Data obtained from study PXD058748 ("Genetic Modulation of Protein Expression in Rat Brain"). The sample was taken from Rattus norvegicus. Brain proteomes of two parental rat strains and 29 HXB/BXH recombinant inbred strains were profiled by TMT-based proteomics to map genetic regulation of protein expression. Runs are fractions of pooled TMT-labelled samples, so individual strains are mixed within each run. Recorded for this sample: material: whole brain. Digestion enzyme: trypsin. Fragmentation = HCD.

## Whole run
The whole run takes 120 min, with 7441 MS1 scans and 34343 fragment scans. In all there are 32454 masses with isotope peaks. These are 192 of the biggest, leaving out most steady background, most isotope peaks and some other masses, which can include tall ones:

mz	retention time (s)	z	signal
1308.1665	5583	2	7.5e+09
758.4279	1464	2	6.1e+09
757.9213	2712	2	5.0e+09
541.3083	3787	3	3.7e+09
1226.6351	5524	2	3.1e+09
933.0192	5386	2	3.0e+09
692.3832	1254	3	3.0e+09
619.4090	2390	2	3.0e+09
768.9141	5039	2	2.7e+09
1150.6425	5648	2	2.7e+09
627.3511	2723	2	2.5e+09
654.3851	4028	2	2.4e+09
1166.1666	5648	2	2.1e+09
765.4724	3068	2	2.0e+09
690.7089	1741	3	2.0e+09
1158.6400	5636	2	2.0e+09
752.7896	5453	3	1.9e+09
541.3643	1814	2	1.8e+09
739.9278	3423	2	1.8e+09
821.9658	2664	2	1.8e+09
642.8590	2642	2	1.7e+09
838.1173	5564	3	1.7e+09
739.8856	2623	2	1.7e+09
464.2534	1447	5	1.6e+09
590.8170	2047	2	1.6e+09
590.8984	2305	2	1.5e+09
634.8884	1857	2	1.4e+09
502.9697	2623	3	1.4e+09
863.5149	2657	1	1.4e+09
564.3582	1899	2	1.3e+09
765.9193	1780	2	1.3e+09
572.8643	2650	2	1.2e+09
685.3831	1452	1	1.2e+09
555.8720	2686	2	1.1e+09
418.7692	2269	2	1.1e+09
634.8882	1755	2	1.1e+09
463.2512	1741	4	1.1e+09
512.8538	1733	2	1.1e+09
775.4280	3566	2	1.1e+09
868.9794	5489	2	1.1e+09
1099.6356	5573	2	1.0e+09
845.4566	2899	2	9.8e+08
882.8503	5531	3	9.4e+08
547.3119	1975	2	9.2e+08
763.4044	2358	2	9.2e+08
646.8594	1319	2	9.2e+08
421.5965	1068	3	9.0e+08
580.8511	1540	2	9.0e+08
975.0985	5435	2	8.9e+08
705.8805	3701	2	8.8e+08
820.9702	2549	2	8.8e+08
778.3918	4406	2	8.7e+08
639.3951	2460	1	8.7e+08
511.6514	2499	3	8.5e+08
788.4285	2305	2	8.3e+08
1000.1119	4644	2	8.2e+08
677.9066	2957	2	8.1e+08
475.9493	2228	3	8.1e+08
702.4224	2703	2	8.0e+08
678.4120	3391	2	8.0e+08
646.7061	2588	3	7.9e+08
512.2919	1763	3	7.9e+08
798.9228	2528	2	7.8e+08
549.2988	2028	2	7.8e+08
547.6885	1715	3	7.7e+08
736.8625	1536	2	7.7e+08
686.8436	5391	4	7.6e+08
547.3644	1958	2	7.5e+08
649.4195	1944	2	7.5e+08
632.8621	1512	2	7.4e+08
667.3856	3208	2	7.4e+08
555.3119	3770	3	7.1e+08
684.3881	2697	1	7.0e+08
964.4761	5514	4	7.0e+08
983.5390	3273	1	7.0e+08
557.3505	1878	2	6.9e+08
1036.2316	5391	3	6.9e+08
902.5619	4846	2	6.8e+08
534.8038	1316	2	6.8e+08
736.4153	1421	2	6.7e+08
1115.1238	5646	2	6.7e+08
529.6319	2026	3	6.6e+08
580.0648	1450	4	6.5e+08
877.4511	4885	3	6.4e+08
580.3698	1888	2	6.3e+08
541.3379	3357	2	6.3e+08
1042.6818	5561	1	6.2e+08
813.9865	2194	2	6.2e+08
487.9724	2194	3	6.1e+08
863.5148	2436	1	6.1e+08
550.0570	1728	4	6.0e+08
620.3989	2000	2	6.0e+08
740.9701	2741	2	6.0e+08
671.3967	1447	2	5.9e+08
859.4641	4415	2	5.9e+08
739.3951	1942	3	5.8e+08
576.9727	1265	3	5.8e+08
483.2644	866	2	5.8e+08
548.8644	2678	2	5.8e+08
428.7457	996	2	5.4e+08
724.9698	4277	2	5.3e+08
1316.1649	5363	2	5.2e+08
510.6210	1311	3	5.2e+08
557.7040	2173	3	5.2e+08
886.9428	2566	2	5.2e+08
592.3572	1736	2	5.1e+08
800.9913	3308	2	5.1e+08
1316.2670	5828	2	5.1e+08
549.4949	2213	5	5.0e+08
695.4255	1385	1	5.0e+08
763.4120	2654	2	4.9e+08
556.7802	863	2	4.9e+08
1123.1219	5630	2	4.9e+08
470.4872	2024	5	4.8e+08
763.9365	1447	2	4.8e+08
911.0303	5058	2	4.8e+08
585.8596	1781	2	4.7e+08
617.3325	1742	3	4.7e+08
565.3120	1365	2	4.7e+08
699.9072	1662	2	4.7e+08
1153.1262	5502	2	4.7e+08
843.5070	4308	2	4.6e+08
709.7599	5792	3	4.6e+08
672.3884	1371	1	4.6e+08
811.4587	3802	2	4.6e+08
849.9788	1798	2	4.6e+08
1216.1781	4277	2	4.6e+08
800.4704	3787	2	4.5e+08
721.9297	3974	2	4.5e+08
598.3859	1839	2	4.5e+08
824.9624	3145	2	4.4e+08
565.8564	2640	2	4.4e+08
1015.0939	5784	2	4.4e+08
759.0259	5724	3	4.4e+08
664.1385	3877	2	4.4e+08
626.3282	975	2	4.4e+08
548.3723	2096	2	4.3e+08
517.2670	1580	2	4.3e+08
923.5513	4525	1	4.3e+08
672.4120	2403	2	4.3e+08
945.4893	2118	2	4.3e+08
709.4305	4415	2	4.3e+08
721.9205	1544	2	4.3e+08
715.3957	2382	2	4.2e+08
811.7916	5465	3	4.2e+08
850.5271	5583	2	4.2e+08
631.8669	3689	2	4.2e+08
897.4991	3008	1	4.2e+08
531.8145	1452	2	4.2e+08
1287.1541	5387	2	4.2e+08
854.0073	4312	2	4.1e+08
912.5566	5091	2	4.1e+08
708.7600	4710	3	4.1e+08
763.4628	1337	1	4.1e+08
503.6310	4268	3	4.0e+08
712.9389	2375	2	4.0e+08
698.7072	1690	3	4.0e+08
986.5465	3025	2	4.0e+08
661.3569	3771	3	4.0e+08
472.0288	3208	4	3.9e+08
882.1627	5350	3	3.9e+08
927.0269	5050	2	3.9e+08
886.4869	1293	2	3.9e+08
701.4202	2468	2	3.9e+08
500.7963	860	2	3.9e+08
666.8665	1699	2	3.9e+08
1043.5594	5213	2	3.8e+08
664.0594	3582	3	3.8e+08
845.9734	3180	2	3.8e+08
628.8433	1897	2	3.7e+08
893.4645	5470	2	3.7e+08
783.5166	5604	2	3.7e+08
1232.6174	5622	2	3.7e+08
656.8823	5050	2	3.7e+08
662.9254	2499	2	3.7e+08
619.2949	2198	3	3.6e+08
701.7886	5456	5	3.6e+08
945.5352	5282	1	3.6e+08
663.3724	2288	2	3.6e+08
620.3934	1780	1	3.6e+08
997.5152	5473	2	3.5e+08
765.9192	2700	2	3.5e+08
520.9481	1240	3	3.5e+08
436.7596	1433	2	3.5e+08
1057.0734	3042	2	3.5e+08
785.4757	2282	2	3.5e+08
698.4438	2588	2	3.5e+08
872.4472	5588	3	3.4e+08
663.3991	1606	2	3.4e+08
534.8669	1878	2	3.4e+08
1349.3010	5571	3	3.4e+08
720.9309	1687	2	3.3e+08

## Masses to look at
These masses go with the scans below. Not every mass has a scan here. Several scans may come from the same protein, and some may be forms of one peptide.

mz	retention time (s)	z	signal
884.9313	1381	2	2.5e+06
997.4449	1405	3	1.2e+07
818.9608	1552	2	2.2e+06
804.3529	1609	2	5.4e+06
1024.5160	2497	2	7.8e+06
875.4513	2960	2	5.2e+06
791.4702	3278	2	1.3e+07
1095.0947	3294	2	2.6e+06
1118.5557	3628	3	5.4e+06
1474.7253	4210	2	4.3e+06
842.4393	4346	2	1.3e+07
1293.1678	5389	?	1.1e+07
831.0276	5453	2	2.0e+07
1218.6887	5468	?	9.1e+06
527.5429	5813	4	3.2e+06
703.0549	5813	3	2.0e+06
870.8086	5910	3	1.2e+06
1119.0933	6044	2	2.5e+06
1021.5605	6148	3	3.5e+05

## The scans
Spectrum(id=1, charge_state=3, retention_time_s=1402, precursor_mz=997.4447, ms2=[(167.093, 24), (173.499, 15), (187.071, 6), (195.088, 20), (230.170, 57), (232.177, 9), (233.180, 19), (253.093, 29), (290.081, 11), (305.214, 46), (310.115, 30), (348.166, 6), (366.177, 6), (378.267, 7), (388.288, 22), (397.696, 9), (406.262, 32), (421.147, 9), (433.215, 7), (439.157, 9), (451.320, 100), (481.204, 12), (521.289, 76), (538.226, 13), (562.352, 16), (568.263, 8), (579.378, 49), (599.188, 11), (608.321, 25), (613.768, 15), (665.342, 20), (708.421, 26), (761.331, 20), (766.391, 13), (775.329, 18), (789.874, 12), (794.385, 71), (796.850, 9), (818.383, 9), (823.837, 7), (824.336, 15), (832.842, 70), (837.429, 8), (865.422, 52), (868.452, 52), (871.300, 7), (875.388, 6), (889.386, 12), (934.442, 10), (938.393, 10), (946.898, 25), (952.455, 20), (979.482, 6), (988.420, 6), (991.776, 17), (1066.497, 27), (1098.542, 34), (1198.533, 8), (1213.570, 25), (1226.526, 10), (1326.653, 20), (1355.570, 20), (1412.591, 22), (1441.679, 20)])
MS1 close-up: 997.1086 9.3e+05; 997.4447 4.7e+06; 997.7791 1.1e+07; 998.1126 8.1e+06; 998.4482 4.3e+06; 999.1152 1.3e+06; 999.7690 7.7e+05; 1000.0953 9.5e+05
Assigned peaks: 451.320 -> y1 +K[TMTpro] | 579.378 -> y2 +Q | 708.421 -> y3 +E | 868.452 -> y4 +C[Carbamidomethyl] | 1098.542 -> y6 +TE | 1213.570 -> y7 +D | 1326.653 -> y8 +L | 1441.679 -> y9 +D | 789.874 -> y10^2 +H | 818.383 -> y11^2 +G | 406.262 -> b1 +[TMTpro]-T | 521.289 -> b2 +D | 608.321 -> b3 +S | 665.342 -> b4 +G | 794.385 -> b5 +E | 865.422 -> b6 +A | 952.455 -> b7 +S | 1066.497 -> b8 +N | 1226.526 -> b9 +C[Carbamidomethyl] | 1355.570 -> b10 +E | 1412.591 -> b11 +G | 775.329 -> b12^2 +H | 832.842 -> b13^2 +D | 889.386 -> b14^2 +L | 946.898 -> b15^2 +D | 562.352 -> y2-NH3 | 979.482 -> y5-H2O | 934.442 -> b7-H2O | 823.837 -> b13-H2O^2 | 824.336 -> b13-NH3^2 | 938.393 -> b15-NH3^2 | 988.420 -> b16-H2O^2 | 378.267 -> a1 | 766.391 -> a5 | 837.429 -> a6 | 1198.533 -> a9 | 991.776 -> prec-NH3^3 | 167.093 -> internal GH-CO | 187.071 -> internal GE | 195.088 -> internal GH | 253.093 -> internal HD | 290.081 -> internal C[Carbamidomethyl]E | 310.115 -> internal GHD | 366.177 -> internal HDL | 439.157 -> internal EGHD | 481.204 -> internal HDLD | 305.214 -> intact tag
Candidate peptides:
1) [TMTpro]-TDSGEASNC[Carbamidomethyl]EGHDLDTEC[Carbamidomethyl]EQK[TMTpro]: 99%
From: Ankyrin 2 (Ank2, F1M5N3)

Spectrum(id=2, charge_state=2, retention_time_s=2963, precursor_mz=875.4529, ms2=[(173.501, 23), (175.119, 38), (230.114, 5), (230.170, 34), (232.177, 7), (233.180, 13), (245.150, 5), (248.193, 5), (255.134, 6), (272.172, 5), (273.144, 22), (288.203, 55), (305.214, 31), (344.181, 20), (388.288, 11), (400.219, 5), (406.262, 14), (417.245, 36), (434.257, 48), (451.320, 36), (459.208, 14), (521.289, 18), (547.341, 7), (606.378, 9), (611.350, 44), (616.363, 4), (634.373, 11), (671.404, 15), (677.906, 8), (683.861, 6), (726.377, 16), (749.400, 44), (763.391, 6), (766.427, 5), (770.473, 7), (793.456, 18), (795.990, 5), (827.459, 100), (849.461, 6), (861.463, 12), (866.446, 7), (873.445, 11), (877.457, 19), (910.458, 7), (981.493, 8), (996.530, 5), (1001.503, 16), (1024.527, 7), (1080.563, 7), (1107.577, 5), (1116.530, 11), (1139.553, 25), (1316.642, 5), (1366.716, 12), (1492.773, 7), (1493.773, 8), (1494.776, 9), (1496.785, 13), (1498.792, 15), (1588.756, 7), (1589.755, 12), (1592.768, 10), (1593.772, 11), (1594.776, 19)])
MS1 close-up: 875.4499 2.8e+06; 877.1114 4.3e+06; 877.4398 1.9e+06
Assigned peaks: 451.320 -> y1 +K[TMTpro] | 611.350 -> y2 +C[Carbamidomethyl] | 726.377 -> y3 +D | 873.445 -> y4 +F | 1001.503 -> y5 +Q | 1116.530 -> y6 +D | 1316.642 -> y8 +SL | 434.257 -> b1 +[TMTpro]-E | 521.289 -> b2 +S | 634.373 -> b3 +L | 749.400 -> b4 +D | 877.457 -> b5 +Q | 1024.527 -> b6 +F | 1139.553 -> b7 +D | 616.363 -> b3-H2O | 406.262 -> a1 | 606.378 -> a3 | 849.461 -> a5 | 996.530 -> a6 | 866.446 -> prec-H2O^2 | 305.214 -> intact tag
Candidate peptides:
1) [TMTpro]-ESLDQFDC[Carbamidomethyl]K[TMTpro]: 99%
From: Exportin-5 (Xpo5, A0A8I6AKL8)

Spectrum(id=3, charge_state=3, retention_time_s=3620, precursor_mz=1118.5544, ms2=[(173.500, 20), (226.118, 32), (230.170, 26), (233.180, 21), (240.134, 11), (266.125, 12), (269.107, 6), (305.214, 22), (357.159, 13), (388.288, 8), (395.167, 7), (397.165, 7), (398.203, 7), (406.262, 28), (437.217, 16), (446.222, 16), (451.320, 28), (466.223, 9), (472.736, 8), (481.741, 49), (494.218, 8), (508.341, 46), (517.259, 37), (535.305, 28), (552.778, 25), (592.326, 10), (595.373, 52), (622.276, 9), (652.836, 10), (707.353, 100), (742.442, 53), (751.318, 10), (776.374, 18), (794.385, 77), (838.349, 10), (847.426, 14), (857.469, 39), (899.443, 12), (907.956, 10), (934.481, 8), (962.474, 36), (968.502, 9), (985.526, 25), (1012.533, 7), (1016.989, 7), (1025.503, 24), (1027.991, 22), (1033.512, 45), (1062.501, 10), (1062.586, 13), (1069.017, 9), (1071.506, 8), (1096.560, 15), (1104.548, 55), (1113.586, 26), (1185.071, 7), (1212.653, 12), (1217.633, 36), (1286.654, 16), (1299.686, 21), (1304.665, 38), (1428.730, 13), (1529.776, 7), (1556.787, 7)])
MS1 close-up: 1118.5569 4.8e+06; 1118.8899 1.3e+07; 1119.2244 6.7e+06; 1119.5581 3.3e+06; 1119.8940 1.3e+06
Assigned peaks: 451.320 -> y1 +K[TMTpro] | 508.341 -> y2 +G | 595.373 -> y3 +S | 742.442 -> y4 +F | 857.469 -> y5 +D | 985.526 -> y6 +Q | 1113.586 -> y7 +Q | 1212.653 -> y8 +V | 1299.686 -> y9 +S | 1428.730 -> y10 +E | 1556.787 -> y11 +Q | 847.426 -> y12^2 +H | 1025.503 -> y15^2 +PQM | 1069.017 -> y16^2 +S | 406.262 -> b1 +[TMTpro]-T | 535.305 -> b2 +E | 592.326 -> b3 +G | 707.353 -> b4 +D | 794.385 -> b5 +S | 962.474 -> b7 +PA | 1033.512 -> b8 +A | 1104.548 -> b9 +A | 1217.633 -> b10 +L | 1304.665 -> b11 +S | 1529.776 -> b13 +PQ | 899.443 -> b15^2 +MH | 1027.991 -> b17^2 +QE | 1071.506 -> b18^2 +S | 1185.071 -> b20^2 +VQ | 968.502 -> y6-NH3 | 1096.560 -> y7-NH3 | 1016.989 -> y15-NH3^2 | 776.374 -> b5-H2O | 1286.654 -> b11-H2O | 1062.501 -> b18-H2O^2 | 934.481 -> a7 | 226.118 -> internal PQ | 240.134 -> internal PAA | 266.125 -> internal HQ | 269.107 -> internal MH | 357.159 -> internal PQM | 395.167 -> internal HQE | 397.165 -> internal QMH | 494.218 -> internal PQMH | 622.276 -> internal PQMHQ | 751.318 -> internal PQMHQE | 305.214 -> intact tag
Candidate peptides:
1) [TMTpro]-TEGDSPAAALSPQMHQESVQQDFSGK[TMTpro]: 99%
From: Ankyrin 2 (Ank2, F1M5N3)

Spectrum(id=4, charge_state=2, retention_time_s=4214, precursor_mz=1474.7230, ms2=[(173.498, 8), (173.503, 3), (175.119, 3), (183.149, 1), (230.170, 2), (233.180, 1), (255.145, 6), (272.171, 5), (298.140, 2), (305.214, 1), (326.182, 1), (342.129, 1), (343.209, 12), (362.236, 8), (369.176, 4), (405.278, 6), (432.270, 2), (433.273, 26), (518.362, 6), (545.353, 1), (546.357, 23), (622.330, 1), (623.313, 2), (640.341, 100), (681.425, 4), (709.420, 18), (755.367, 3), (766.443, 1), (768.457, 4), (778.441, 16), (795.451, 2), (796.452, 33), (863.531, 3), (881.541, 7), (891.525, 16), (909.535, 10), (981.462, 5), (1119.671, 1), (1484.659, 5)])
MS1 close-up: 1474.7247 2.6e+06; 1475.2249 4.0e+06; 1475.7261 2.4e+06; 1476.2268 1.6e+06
Assigned peaks: 175.119 -> y1 +R | 272.171 -> y2 +P | 343.209 -> y3 +A | 640.341 -> y6 +PAE | 755.367 -> y7 +D | 981.462 -> y9 +PE | 1484.659 -> y16 | 362.236 -> b1 +[TMTpro]-G | 433.273 -> b2 +A | 546.357 -> b3 +I | 709.420 -> b4 +Y | 796.452 -> b5 +S | 909.535 -> b6 +I | 1119.671 -> b8 +PI | 255.145 -> y2-NH3 | 326.182 -> y3-NH3 | 622.330 -> y6-H2O | 623.313 -> y6-NH3 | 778.441 -> b5-H2O | 891.525 -> b6-H2O | 405.278 -> a2 | 518.362 -> a3 | 681.425 -> a4 | 768.457 -> a5 | 881.541 -> a6 | 298.140 -> internal PAE | 342.129 -> internal PED | 369.176 -> internal PAEA | 305.214 -> intact tag
Candidate peptides:
1) [TMTpro]-GAIYSIPITEDGGGGSSTPEDPAEAPR: 99%
From: Brevican core protein (Bcan, P55068)

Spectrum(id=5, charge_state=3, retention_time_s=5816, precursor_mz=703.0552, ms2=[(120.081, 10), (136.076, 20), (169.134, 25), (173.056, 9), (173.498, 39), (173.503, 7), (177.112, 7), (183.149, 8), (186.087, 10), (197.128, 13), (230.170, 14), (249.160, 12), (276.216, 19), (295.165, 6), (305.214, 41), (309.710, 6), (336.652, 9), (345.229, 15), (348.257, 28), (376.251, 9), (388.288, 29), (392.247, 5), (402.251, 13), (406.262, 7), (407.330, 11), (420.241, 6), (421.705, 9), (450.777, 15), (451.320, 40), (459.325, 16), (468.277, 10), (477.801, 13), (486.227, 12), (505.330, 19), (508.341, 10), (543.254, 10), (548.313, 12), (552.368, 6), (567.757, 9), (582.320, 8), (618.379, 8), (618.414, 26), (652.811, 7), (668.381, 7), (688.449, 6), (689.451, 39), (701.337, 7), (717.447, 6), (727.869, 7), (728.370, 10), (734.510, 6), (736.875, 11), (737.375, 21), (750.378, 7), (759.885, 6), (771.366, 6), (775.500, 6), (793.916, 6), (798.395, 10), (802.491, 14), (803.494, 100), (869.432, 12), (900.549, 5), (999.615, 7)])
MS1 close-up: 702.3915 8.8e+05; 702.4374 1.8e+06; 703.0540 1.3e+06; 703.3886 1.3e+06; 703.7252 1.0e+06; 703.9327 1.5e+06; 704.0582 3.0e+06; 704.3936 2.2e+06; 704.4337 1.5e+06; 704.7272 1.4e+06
Assigned peaks: 451.320 -> y1 +K[TMTpro] | 552.368 -> y2 +T | 689.451 -> b4 | 803.494 -> b5 +N | 900.549 -> b6 +P | 775.500 -> a5 | 120.081 -> immonium F | 136.076 -> immonium Y | 305.214 -> intact tag
Candidate peptides:
1) [TMTpro]-LATVNPEFYSETK[TMTpro]: 90%
From: 5'-3' DNA helicase ZGRF1 (Zgrf1, A0A8I5Y8G8)

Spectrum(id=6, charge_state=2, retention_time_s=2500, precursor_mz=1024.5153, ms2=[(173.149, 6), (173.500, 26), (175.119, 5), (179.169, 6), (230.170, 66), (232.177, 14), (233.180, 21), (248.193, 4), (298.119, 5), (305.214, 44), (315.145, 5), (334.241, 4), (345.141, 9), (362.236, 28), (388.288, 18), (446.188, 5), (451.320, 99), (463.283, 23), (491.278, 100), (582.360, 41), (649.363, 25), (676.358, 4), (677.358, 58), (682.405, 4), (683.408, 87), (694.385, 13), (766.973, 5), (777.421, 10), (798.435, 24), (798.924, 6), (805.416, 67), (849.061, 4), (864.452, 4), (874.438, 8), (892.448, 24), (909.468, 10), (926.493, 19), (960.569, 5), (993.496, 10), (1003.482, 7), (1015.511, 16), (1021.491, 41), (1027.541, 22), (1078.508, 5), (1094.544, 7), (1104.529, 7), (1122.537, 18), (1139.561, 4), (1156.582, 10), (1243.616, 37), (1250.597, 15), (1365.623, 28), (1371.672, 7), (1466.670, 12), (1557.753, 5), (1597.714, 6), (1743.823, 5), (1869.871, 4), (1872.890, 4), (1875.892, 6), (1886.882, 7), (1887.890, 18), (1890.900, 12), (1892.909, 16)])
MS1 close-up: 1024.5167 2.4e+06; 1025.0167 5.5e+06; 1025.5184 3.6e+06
Assigned peaks: 451.320 -> y1 +K[TMTpro] | 582.360 -> y2 +M | 683.408 -> y3 +T | 798.435 -> y4 +D | 926.493 -> y5 +Q | 1027.541 -> y6 +T | 1156.582 -> y7 +E | 1243.616 -> y8 +S | 1371.672 -> y9 +Q | 1557.753 -> y10 +W | 362.236 -> b1 +[TMTpro]-G | 491.278 -> b2 +E | 677.358 -> b3 +W | 805.416 -> b4 +Q | 892.448 -> b5 +S | 1021.491 -> b6 +E | 1122.537 -> b7 +T | 1250.597 -> b8 +Q | 1365.623 -> b9 +D | 1466.670 -> b10 +T | 1597.714 -> b11 +M | 909.468 -> y5-NH3 | 1139.561 -> y7-NH3 | 874.438 -> b5-H2O | 1003.482 -> b6-H2O | 1104.529 -> b7-H2O | 334.241 -> a1 | 463.283 -> a2 | 649.363 -> a3 | 777.421 -> a4 | 864.452 -> a5 | 993.496 -> a6 | 1094.544 -> a7 | 1015.511 -> prec-H2O^2 | 315.145 -> internal WQ | 345.141 -> internal QSE | 446.188 -> internal QSET | 305.214 -> intact tag
Candidate peptides:
1) [TMTpro]-GEWQSETQDTMK[TMTpro]: 99%
From: Gamma-aminobutyric acid type B receptor subunit 1 (Gabbr1, Q9Z0U4)

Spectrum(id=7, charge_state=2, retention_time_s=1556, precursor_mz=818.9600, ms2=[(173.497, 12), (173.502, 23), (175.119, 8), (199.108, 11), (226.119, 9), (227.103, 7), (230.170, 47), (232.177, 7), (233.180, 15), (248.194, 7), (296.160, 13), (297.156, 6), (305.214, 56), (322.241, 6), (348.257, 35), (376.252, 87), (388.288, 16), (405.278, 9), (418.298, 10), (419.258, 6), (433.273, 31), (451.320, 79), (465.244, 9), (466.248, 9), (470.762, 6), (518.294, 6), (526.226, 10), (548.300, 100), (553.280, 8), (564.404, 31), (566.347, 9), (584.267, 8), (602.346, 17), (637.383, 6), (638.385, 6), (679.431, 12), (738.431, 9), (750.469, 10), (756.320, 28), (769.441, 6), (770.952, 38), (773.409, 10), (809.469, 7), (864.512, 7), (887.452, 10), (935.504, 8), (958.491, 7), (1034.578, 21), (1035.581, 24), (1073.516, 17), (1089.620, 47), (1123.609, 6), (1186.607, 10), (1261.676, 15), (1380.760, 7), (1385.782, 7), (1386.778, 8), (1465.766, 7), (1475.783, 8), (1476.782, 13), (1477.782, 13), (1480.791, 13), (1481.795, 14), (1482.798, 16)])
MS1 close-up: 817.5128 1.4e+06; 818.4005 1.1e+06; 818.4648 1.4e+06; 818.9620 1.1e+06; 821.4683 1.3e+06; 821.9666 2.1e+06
Assigned peaks: 451.320 -> y1 +K[TMTpro] | 564.404 -> y2 +L | 679.431 -> y3 +D | 750.469 -> y4 +A | 864.512 -> y5 +N | 1089.620 -> y7 +PQ | 433.273 -> b1 +[TMTpro]-Q | 548.300 -> b2 +D | 773.409 -> b4 +PQ | 887.452 -> b5 +N | 958.491 -> b6 +A | 1073.516 -> b7 +D | 1186.607 -> b8 +L | 405.278 -> a1 | 526.226 -> internal PQNAD | 305.214 -> intact tag
Candidate peptides:
1) [TMTpro]-QDPQNADLK[TMTpro]: 99%
From: PHD finger protein 21A (Phf21a, F1M6K4)

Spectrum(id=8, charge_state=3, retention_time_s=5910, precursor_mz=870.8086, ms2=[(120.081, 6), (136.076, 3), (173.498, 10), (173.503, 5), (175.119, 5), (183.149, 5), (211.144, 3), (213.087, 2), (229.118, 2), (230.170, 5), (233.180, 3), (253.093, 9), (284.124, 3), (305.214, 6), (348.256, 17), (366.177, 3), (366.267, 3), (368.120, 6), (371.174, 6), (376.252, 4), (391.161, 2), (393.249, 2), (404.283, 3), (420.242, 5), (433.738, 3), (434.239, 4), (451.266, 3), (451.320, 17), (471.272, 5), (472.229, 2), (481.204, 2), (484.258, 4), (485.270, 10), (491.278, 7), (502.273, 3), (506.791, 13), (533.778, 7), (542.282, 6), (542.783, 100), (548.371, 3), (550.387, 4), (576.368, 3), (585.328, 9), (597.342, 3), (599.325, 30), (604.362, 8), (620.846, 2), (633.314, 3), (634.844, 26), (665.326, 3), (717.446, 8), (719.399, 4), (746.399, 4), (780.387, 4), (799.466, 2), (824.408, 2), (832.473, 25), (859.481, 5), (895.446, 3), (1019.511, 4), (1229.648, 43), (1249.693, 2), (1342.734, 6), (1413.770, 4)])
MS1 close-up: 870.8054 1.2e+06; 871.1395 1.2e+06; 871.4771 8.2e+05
Assigned peaks: 175.119 -> y1 +R | 502.273 -> y4 +AQQ | 633.314 -> y5 +M | 746.399 -> y6 +L | 859.481 -> y7 +L | 1019.511 -> y8 +C[Carbamidomethyl] | 1229.648 -> y10 +PL | 1342.734 -> y11 +L | 1413.770 -> y12 +A | 420.242 -> b1 +[TMTpro]-D | 491.278 -> b2 +A | 604.362 -> b3 +L | 717.446 -> b4 +L | 832.473 -> b5 +D | 485.270 -> b6^2 +H | 542.783 -> b7^2 +D | 599.325 -> b8^2 +L | 634.844 -> b9^2 +A | 533.778 -> b7-H2O^2 | 576.368 -> a3 | 183.149 -> internal LP-CO | 211.144 -> internal LP | 229.118 -> internal LD | 253.093 -> internal DH | 366.177 -> internal LDH | 368.120 -> internal DHD | 371.174 -> internal PLC[Carbamidomethyl] | 481.204 -> internal LDHD | 484.258 -> internal LPLC[Carbamidomethyl] | 597.342 -> internal PLC[Carbamidomethyl]LL | 305.214 -> intact tag
Candidate peptides:
1) [TMTpro]-DALLDHDLALPLC[Carbamidomethyl]LLMAQQR: 99%
From: THO complex subunit 2 (Thoc2, A0A0G2K8V3)

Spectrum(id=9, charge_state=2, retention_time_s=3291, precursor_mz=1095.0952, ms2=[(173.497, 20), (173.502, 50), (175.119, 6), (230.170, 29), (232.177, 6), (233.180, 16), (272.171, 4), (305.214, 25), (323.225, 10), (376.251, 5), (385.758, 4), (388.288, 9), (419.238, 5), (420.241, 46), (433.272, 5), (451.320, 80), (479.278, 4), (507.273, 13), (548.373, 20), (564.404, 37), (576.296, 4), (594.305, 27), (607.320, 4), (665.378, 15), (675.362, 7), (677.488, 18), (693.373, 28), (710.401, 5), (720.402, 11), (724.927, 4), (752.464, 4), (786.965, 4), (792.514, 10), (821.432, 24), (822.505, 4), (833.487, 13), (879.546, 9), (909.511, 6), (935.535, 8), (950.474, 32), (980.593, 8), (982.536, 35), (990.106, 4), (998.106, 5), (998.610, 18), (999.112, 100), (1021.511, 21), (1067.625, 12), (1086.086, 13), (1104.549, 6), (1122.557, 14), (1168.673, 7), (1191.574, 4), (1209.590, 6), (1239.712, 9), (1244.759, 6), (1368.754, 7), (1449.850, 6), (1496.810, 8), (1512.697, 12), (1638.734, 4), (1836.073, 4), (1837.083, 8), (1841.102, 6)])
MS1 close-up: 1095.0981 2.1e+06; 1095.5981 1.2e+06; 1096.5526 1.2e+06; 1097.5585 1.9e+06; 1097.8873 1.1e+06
Assigned peaks: 451.320 -> y1 +K[TMTpro] | 564.404 -> y2 +L | 677.488 -> y3 +I | 792.514 -> y4 +D | 879.546 -> y5 +S | 980.593 -> y6 +T | 1067.625 -> y7 +S | 1168.673 -> y8 +T | 1239.712 -> y9 +A | 1368.754 -> y10 +E | 1496.810 -> y11 +Q | 420.241 -> b1 +[TMTpro]-D | 507.273 -> b2 +S | 594.305 -> b3 +S | 693.373 -> b4 +V | 821.432 -> b5 +Q | 950.474 -> b6 +E | 1021.511 -> b7 +A | 1122.557 -> b8 +T | 1209.590 -> b9 +S | 1512.697 -> b12 +TSD | 576.296 -> b3-H2O | 675.362 -> b4-H2O | 1104.549 -> b8-H2O | 1191.574 -> b9-H2O | 479.278 -> a2 | 665.378 -> a4 | 1086.086 -> prec-H2O^2 | 305.214 -> intact tag
Candidate peptides:
1) [TMTpro]-DSSVQEATSTSDILK[TMTpro]: 99%
From: Serine and arginine repetitive matrix 1 (Srrm1, F7FND9)

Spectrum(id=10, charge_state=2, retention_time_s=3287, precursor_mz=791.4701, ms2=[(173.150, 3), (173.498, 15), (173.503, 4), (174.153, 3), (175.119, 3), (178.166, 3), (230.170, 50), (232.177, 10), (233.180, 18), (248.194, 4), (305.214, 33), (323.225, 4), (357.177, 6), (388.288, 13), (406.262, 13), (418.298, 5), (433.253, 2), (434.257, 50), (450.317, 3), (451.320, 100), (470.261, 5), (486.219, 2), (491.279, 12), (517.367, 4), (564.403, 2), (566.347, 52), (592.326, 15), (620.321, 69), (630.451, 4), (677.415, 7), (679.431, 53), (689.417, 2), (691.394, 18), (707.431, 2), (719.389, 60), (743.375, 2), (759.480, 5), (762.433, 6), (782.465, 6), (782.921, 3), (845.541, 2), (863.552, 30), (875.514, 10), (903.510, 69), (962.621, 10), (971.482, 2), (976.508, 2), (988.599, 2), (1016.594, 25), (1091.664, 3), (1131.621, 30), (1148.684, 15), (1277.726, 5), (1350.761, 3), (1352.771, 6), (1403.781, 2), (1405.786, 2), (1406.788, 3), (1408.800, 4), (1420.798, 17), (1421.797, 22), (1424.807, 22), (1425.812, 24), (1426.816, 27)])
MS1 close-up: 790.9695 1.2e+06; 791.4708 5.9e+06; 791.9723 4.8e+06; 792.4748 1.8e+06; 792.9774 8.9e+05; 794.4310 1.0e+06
Assigned peaks: 451.320 -> y1 +K[TMTpro] | 566.347 -> y2 +D | 679.431 -> y3 +I | 863.552 -> y5 +AI | 962.621 -> y6 +V | 1091.664 -> y7 +E | 1148.684 -> y8 +G | 434.257 -> b1 +[TMTpro]-E | 491.279 -> b2 +G | 620.321 -> b3 +E | 719.389 -> b4 +V | 903.510 -> b6 +AI | 1016.594 -> b7 +I | 1131.621 -> b8 +D | 845.541 -> y5-H2O | 406.262 -> a1 | 592.326 -> a3 | 691.394 -> a4 | 875.514 -> a6 | 988.599 -> a7 | 782.465 -> prec-H2O^2 | 357.177 -> internal GEVA | 305.214 -> intact tag
Candidate peptides:
1) [TMTpro]-EGEVAIIDK[TMTpro]: 99%
From: Connector enhancer of kinase suppressor of ras 2 (Cnksr2, Q9Z1T4)

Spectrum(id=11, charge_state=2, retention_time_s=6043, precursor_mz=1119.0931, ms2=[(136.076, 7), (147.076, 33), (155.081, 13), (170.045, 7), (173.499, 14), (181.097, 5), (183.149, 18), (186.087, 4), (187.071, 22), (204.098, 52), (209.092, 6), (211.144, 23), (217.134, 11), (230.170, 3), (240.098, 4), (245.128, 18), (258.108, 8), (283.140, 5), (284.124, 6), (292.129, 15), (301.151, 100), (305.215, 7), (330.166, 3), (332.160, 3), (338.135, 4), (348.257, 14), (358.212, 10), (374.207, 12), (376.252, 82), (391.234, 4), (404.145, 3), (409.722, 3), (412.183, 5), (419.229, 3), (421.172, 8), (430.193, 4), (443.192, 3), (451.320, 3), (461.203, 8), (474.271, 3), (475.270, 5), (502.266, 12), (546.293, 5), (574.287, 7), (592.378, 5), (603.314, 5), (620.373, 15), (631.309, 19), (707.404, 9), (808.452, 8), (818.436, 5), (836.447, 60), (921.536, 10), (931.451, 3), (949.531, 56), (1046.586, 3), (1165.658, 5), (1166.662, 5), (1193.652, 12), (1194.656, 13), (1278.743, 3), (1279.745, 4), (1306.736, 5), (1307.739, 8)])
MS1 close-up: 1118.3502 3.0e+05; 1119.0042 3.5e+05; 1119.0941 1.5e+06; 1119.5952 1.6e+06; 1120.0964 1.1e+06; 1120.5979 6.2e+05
Assigned peaks: 147.076 -> y1 +Q | 204.098 -> y2 +G | 301.151 -> y3 +P | 430.193 -> y4 +E | 931.451 -> y8 | 376.252 -> b1 +[TMTpro]-A | 620.373 -> b3 +PF | 707.404 -> b4 +S | 836.447 -> b5 +E | 949.531 -> b6 +L | 1046.586 -> b7 +P | 1193.652 -> b8 +F | 1306.736 -> b9 +L | 186.087 -> y2-H2O | 187.071 -> y2-NH3 | 283.140 -> y3-H2O | 284.124 -> y3-NH3 | 412.183 -> y4-H2O | 818.436 -> b5-H2O | 348.257 -> a1 | 592.378 -> a3 | 808.452 -> a5 | 921.536 -> a6 | 1165.658 -> a8 | 1278.743 -> a9 | 155.081 -> internal PG | 183.149 -> internal LP-CO | 211.144 -> internal LP | 217.134 -> internal PF-CO | 240.098 -> internal QE-H2O | 245.128 -> internal PF | 258.108 -> internal QE | 292.129 -> internal YQ | 330.166 -> internal SEL | 332.160 -> internal PFS | 358.212 -> internal LPF | 374.207 -> internal PLY | 421.172 -> internal YQE | 461.203 -> internal PFSE | 502.266 -> internal PLYQ | 574.287 -> internal PFSEL | 631.309 -> internal PLYQE | 136.076 -> immonium Y | 305.215 -> intact tag | 1166.662 -> a8 iso1 | 1194.656 -> b8 iso1 | 1279.745 -> a9 iso1 | 1307.739 -> b9 iso1
Candidate peptides:
1) [TMTpro]-APFSELPFLPLYQEPGQ: 99%
From: Nuclear receptor interacting protein 2 (Nrip2, A0A8I6APM8)

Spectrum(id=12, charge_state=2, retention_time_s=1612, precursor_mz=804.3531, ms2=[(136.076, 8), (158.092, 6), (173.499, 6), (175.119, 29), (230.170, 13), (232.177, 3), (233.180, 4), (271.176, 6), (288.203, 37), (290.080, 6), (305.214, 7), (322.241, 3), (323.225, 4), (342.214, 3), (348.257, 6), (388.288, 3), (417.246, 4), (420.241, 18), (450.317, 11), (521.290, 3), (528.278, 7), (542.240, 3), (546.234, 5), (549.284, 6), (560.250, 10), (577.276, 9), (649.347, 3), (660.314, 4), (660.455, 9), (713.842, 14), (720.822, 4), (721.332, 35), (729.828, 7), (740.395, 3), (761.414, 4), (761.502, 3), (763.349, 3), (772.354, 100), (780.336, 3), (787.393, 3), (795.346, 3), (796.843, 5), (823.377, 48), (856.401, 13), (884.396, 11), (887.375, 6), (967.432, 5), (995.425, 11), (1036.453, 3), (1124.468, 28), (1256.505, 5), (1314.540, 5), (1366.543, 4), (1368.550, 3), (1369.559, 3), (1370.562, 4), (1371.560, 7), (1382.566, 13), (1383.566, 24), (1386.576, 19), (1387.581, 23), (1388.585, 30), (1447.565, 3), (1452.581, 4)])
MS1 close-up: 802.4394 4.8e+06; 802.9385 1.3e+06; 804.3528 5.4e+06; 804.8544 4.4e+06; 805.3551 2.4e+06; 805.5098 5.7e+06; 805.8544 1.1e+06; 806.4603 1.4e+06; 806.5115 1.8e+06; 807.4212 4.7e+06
Assigned peaks: 175.119 -> y1 +R | 288.203 -> y2 +L | 417.246 -> y3 +E | 577.276 -> y4 +C[Carbamidomethyl] | 887.375 -> y6 +YM[Oxidation] | 420.241 -> b1 +[TMTpro]-D | 549.284 -> b2 +E | 721.332 -> b4 +GD | 884.396 -> b5 +Y | 158.092 -> y1-NH3 | 271.176 -> y2-NH3 | 560.250 -> y4-NH3 | 660.314 -> y5-CH4SO | 823.377 -> y6-CH4SO | 995.425 -> y8-CH4SO | 1124.468 -> y9-CH4SO | 967.432 -> b6-CH4SO | 1256.505 -> b8-CH4SO | 521.290 -> a2 | 856.401 -> a5 | 772.354 -> prec-CH4SO^2 | 795.346 -> prec-H2O^2 | 136.076 -> immonium Y | 305.214 -> intact tag
Candidate peptides:
1) [TMTpro]-DEGDYM[Oxidation]C[Carbamidomethyl]ELR: 99%
From: Thy-1 membrane glycoprotein (Thy1, P01830)

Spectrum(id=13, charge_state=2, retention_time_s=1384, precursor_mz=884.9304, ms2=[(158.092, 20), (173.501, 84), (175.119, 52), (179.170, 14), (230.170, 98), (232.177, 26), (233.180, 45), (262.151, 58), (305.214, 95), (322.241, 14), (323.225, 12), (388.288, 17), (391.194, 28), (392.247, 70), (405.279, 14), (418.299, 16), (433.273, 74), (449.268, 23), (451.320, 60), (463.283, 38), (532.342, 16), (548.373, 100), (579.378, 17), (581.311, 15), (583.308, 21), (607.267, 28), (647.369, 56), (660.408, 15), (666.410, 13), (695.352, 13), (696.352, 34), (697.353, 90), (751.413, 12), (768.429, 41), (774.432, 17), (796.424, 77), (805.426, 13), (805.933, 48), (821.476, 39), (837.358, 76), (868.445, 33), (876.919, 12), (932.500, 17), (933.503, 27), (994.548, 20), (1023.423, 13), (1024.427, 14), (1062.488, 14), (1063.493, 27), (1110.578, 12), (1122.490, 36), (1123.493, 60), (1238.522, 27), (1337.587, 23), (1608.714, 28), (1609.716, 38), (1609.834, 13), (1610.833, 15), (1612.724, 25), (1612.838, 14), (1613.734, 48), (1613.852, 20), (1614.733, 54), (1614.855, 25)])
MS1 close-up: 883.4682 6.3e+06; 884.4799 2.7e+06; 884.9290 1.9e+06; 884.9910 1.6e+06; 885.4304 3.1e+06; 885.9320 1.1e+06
Assigned peaks: 175.119 -> y1 +R | 262.151 -> y2 +S | 391.194 -> y3 +E | 607.267 -> y5 +SE | 837.358 -> y7 +TE | 1023.423 -> y9 +AD | 1122.490 -> y10 +V | 433.273 -> b1 +[TMTpro]-Q | 532.342 -> b2 +V | 647.369 -> b3 +D | 932.500 -> b6 +VAD | 158.092 -> y1-NH3 | 405.279 -> a1 | 305.214 -> intact tag | 1024.427 -> y9 iso1
Candidate peptides:
1) [TMTpro]-QVDVADTESEESR: 99%
From: NBAS subunit of NRZ tethering complex (Nbas, F1M0U5)

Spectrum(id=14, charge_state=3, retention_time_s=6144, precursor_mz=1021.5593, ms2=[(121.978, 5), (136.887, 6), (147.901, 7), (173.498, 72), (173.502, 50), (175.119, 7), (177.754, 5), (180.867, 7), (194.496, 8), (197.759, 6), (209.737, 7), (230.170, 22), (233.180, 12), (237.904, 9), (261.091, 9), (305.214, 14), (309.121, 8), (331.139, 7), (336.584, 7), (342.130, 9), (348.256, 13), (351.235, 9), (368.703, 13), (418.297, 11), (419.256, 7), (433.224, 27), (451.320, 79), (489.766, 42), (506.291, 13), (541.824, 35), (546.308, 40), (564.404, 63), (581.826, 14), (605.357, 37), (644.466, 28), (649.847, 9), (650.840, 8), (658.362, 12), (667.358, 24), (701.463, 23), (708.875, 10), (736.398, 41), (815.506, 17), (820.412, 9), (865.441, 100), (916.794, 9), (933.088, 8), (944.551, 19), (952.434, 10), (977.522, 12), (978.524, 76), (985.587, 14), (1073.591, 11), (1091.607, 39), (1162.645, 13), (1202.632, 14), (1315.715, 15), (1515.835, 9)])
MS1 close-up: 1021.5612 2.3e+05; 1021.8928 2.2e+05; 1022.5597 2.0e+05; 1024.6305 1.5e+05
Assigned peaks: 451.320 -> y1 +K[TMTpro] | 564.404 -> y2 +I | 701.463 -> y3 +H | 351.235 -> y3^2 | 815.506 -> y4 +N | 944.551 -> y5 +E | 1073.591 -> y6 +E | 1202.632 -> y7 +E | 1315.715 -> y8 +L | 658.362 -> y8^2 | 1515.835 -> y10 +SI | 419.256 -> b1 +[TMTpro]-N | 506.291 -> b2 +S | 605.357 -> b3 +V | 736.398 -> b4 +M | 865.441 -> b5 +E | 978.524 -> b6 +L | 1091.607 -> b7 +I | 1162.645 -> b8 +A | 649.847 -> y8-NH3^2 | 261.091 -> internal ME | 305.214 -> intact tag
Candidate peptides:
1) [TMTpro]-NSVMELIANGTLSILEEENHIK[TMTpro]: 99%
From: Exportin-5 (Xpo5, A0A8I6AKL8)

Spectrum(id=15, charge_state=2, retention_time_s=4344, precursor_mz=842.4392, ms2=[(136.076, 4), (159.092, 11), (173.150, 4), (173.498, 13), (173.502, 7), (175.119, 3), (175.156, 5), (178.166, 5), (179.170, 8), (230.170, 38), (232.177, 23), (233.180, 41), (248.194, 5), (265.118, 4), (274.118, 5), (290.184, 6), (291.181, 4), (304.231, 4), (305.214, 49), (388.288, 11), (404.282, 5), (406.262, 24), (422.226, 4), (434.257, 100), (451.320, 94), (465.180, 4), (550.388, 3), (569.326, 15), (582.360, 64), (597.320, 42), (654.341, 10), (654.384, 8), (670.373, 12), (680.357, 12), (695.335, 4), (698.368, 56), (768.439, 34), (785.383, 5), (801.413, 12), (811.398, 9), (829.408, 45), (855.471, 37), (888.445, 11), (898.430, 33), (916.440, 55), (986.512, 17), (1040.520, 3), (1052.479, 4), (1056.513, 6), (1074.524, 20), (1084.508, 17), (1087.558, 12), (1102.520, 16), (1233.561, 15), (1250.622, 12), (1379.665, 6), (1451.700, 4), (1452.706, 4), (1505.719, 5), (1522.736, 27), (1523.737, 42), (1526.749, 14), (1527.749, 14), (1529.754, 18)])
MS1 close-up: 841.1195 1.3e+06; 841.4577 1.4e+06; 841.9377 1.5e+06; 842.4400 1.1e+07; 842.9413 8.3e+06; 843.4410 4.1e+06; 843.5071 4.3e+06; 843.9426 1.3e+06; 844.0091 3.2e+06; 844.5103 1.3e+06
Assigned peaks: 451.320 -> y1 +K[TMTpro] | 582.360 -> y2 +M | 768.439 -> y3 +W | 855.471 -> y4 +S | 986.512 -> y5 +M | 1087.558 -> y6 +T | 1250.622 -> y7 +Y | 434.257 -> b1 +[TMTpro]-E | 597.320 -> b2 +Y | 698.368 -> b3 +T | 829.408 -> b4 +M | 916.440 -> b5 +S | 1102.520 -> b6 +W | 1233.561 -> b7 +M | 680.357 -> b3-H2O | 811.398 -> b4-H2O | 898.430 -> b5-H2O | 1084.508 -> b6-H2O | 406.262 -> a1 | 569.326 -> a2 | 670.373 -> a3 | 801.413 -> a4 | 888.445 -> a5 | 1074.524 -> a6 | 265.118 -> internal YT | 274.118 -> internal SW | 136.076 -> immonium Y | 159.092 -> immonium W | 305.214 -> intact tag
Candidate peptides:
1) [TMTpro]-EYTMSWMK[TMTpro]: 99%
From: NAD-dependent protein deacetylase (Sirt2, A6J9K9)

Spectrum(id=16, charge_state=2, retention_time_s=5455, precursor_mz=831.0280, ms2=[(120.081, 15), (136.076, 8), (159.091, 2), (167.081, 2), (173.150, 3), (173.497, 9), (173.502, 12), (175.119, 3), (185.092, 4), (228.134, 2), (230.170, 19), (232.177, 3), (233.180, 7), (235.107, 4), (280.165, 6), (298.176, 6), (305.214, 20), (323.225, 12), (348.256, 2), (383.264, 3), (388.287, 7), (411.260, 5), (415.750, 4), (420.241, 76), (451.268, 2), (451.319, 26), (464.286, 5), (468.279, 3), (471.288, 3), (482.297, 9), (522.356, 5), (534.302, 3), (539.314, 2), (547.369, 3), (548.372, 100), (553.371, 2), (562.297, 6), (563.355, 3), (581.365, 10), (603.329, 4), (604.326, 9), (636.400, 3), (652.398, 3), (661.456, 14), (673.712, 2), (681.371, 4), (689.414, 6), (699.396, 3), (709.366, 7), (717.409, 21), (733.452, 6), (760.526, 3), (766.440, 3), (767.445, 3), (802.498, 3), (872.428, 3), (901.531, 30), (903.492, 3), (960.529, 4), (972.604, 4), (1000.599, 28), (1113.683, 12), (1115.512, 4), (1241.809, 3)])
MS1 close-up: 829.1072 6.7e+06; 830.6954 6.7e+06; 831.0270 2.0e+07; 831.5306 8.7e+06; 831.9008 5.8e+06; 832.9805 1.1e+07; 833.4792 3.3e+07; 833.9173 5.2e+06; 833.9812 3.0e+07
Assigned peaks: 451.319 -> y1 +K[TMTpro] | 548.372 -> y2 +P | 661.456 -> y3 +I | 760.526 -> y4 +V | 1241.809 -> y9 | 420.241 -> b1 +[TMTpro]-D | 604.326 -> b3 +PS | 717.409 -> b4 +L | 901.531 -> b6 +LA | 1000.599 -> b7 +V | 1113.683 -> b8 +I | 699.396 -> b4-H2O | 689.414 -> a4 | 972.604 -> a7 | 167.081 -> internal PS-H2O | 185.092 -> internal PS | 280.165 -> internal PSL-H2O | 298.176 -> internal PSL | 411.260 -> internal PSLL | 482.297 -> internal PSLLA | 581.365 -> internal PSLLAV | 305.214 -> intact tag
Candidate peptides:
1) [TMTpro]-DPSLLAVIPK[TMTpro]: 99%
From: Exportin-5 (Xpo5, A0A8I6AKL8)

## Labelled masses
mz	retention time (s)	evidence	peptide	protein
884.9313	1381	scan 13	[TMTpro]-QVDVADTESEESR	Nbas
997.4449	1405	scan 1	[TMTpro]-TDSGEASNC[Carbamidomethyl]EGHDLDTEC[Carbamidomethyl]EQK[TMTpro]	Ank2
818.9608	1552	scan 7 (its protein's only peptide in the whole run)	[TMTpro]-QDPQNADLK[TMTpro]	Phf21a (rests on one peptide)
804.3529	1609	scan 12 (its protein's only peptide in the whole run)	[TMTpro]-DEGDYM[Oxidation]C[Carbamidomethyl]ELR	Thy1 (rests on one peptide)
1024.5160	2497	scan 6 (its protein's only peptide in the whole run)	[TMTpro]-GEWQSETQDTMK[TMTpro]	Gabbr1 (rests on one peptide)
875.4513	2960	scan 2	[TMTpro]-ESLDQFDC[Carbamidomethyl]K[TMTpro]	Xpo5
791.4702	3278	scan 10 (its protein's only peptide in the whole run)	[TMTpro]-EGEVAIIDK[TMTpro]	Cnksr2 (rests on one peptide)
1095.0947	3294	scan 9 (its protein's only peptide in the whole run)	[TMTpro]-DSSVQEATSTSDILK[TMTpro]	Srrm1 (rests on one peptide)
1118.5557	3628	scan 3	[TMTpro]-TEGDSPAAALSPQMHQESVQQDFSGK[TMTpro]	Ank2
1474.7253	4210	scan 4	[TMTpro]-GAIYSIPITEDGGGGSSTPEDPAEAPR	Bcan
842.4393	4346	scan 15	[TMTpro]-EYTMSWMK[TMTpro]	Sirt2
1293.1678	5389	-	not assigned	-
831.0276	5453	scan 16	[TMTpro]-DPSLLAVIPK[TMTpro]	Xpo5
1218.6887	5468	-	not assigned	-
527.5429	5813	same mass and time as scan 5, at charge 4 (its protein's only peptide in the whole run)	[TMTpro]-LATVNPEFYSETK[TMTpro]	Zgrf1 (rests on one peptide)
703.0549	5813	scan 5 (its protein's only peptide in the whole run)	[TMTpro]-LATVNPEFYSETK[TMTpro]	Zgrf1 (rests on one peptide)
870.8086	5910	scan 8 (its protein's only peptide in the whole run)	[TMTpro]-DALLDHDLALPLC[Carbamidomethyl]LLMAQQR	Thoc2 (rests on one peptide)
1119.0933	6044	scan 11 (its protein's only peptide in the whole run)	[TMTpro]-APFSELPFLPLYQEPGQ	Nrip2 (rests on one peptide)
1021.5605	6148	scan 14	[TMTpro]-NSVMELIANGTLSILEEENHIK[TMTpro]	Xpo5

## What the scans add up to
- Scans 1 and 3: 2 peptides of Ankyrin 2 (Ank2, F1M5N3). These scans cover residues 2939-2959 and 3684-3709 of its 4017 residues.
- Scans 2, 14 and 16: 3 peptides of Exportin-5 (Xpo5, A0A8I6AKL8). These scans cover residues 92-113, 387-396 and 1141-1149 of its 1221 residues.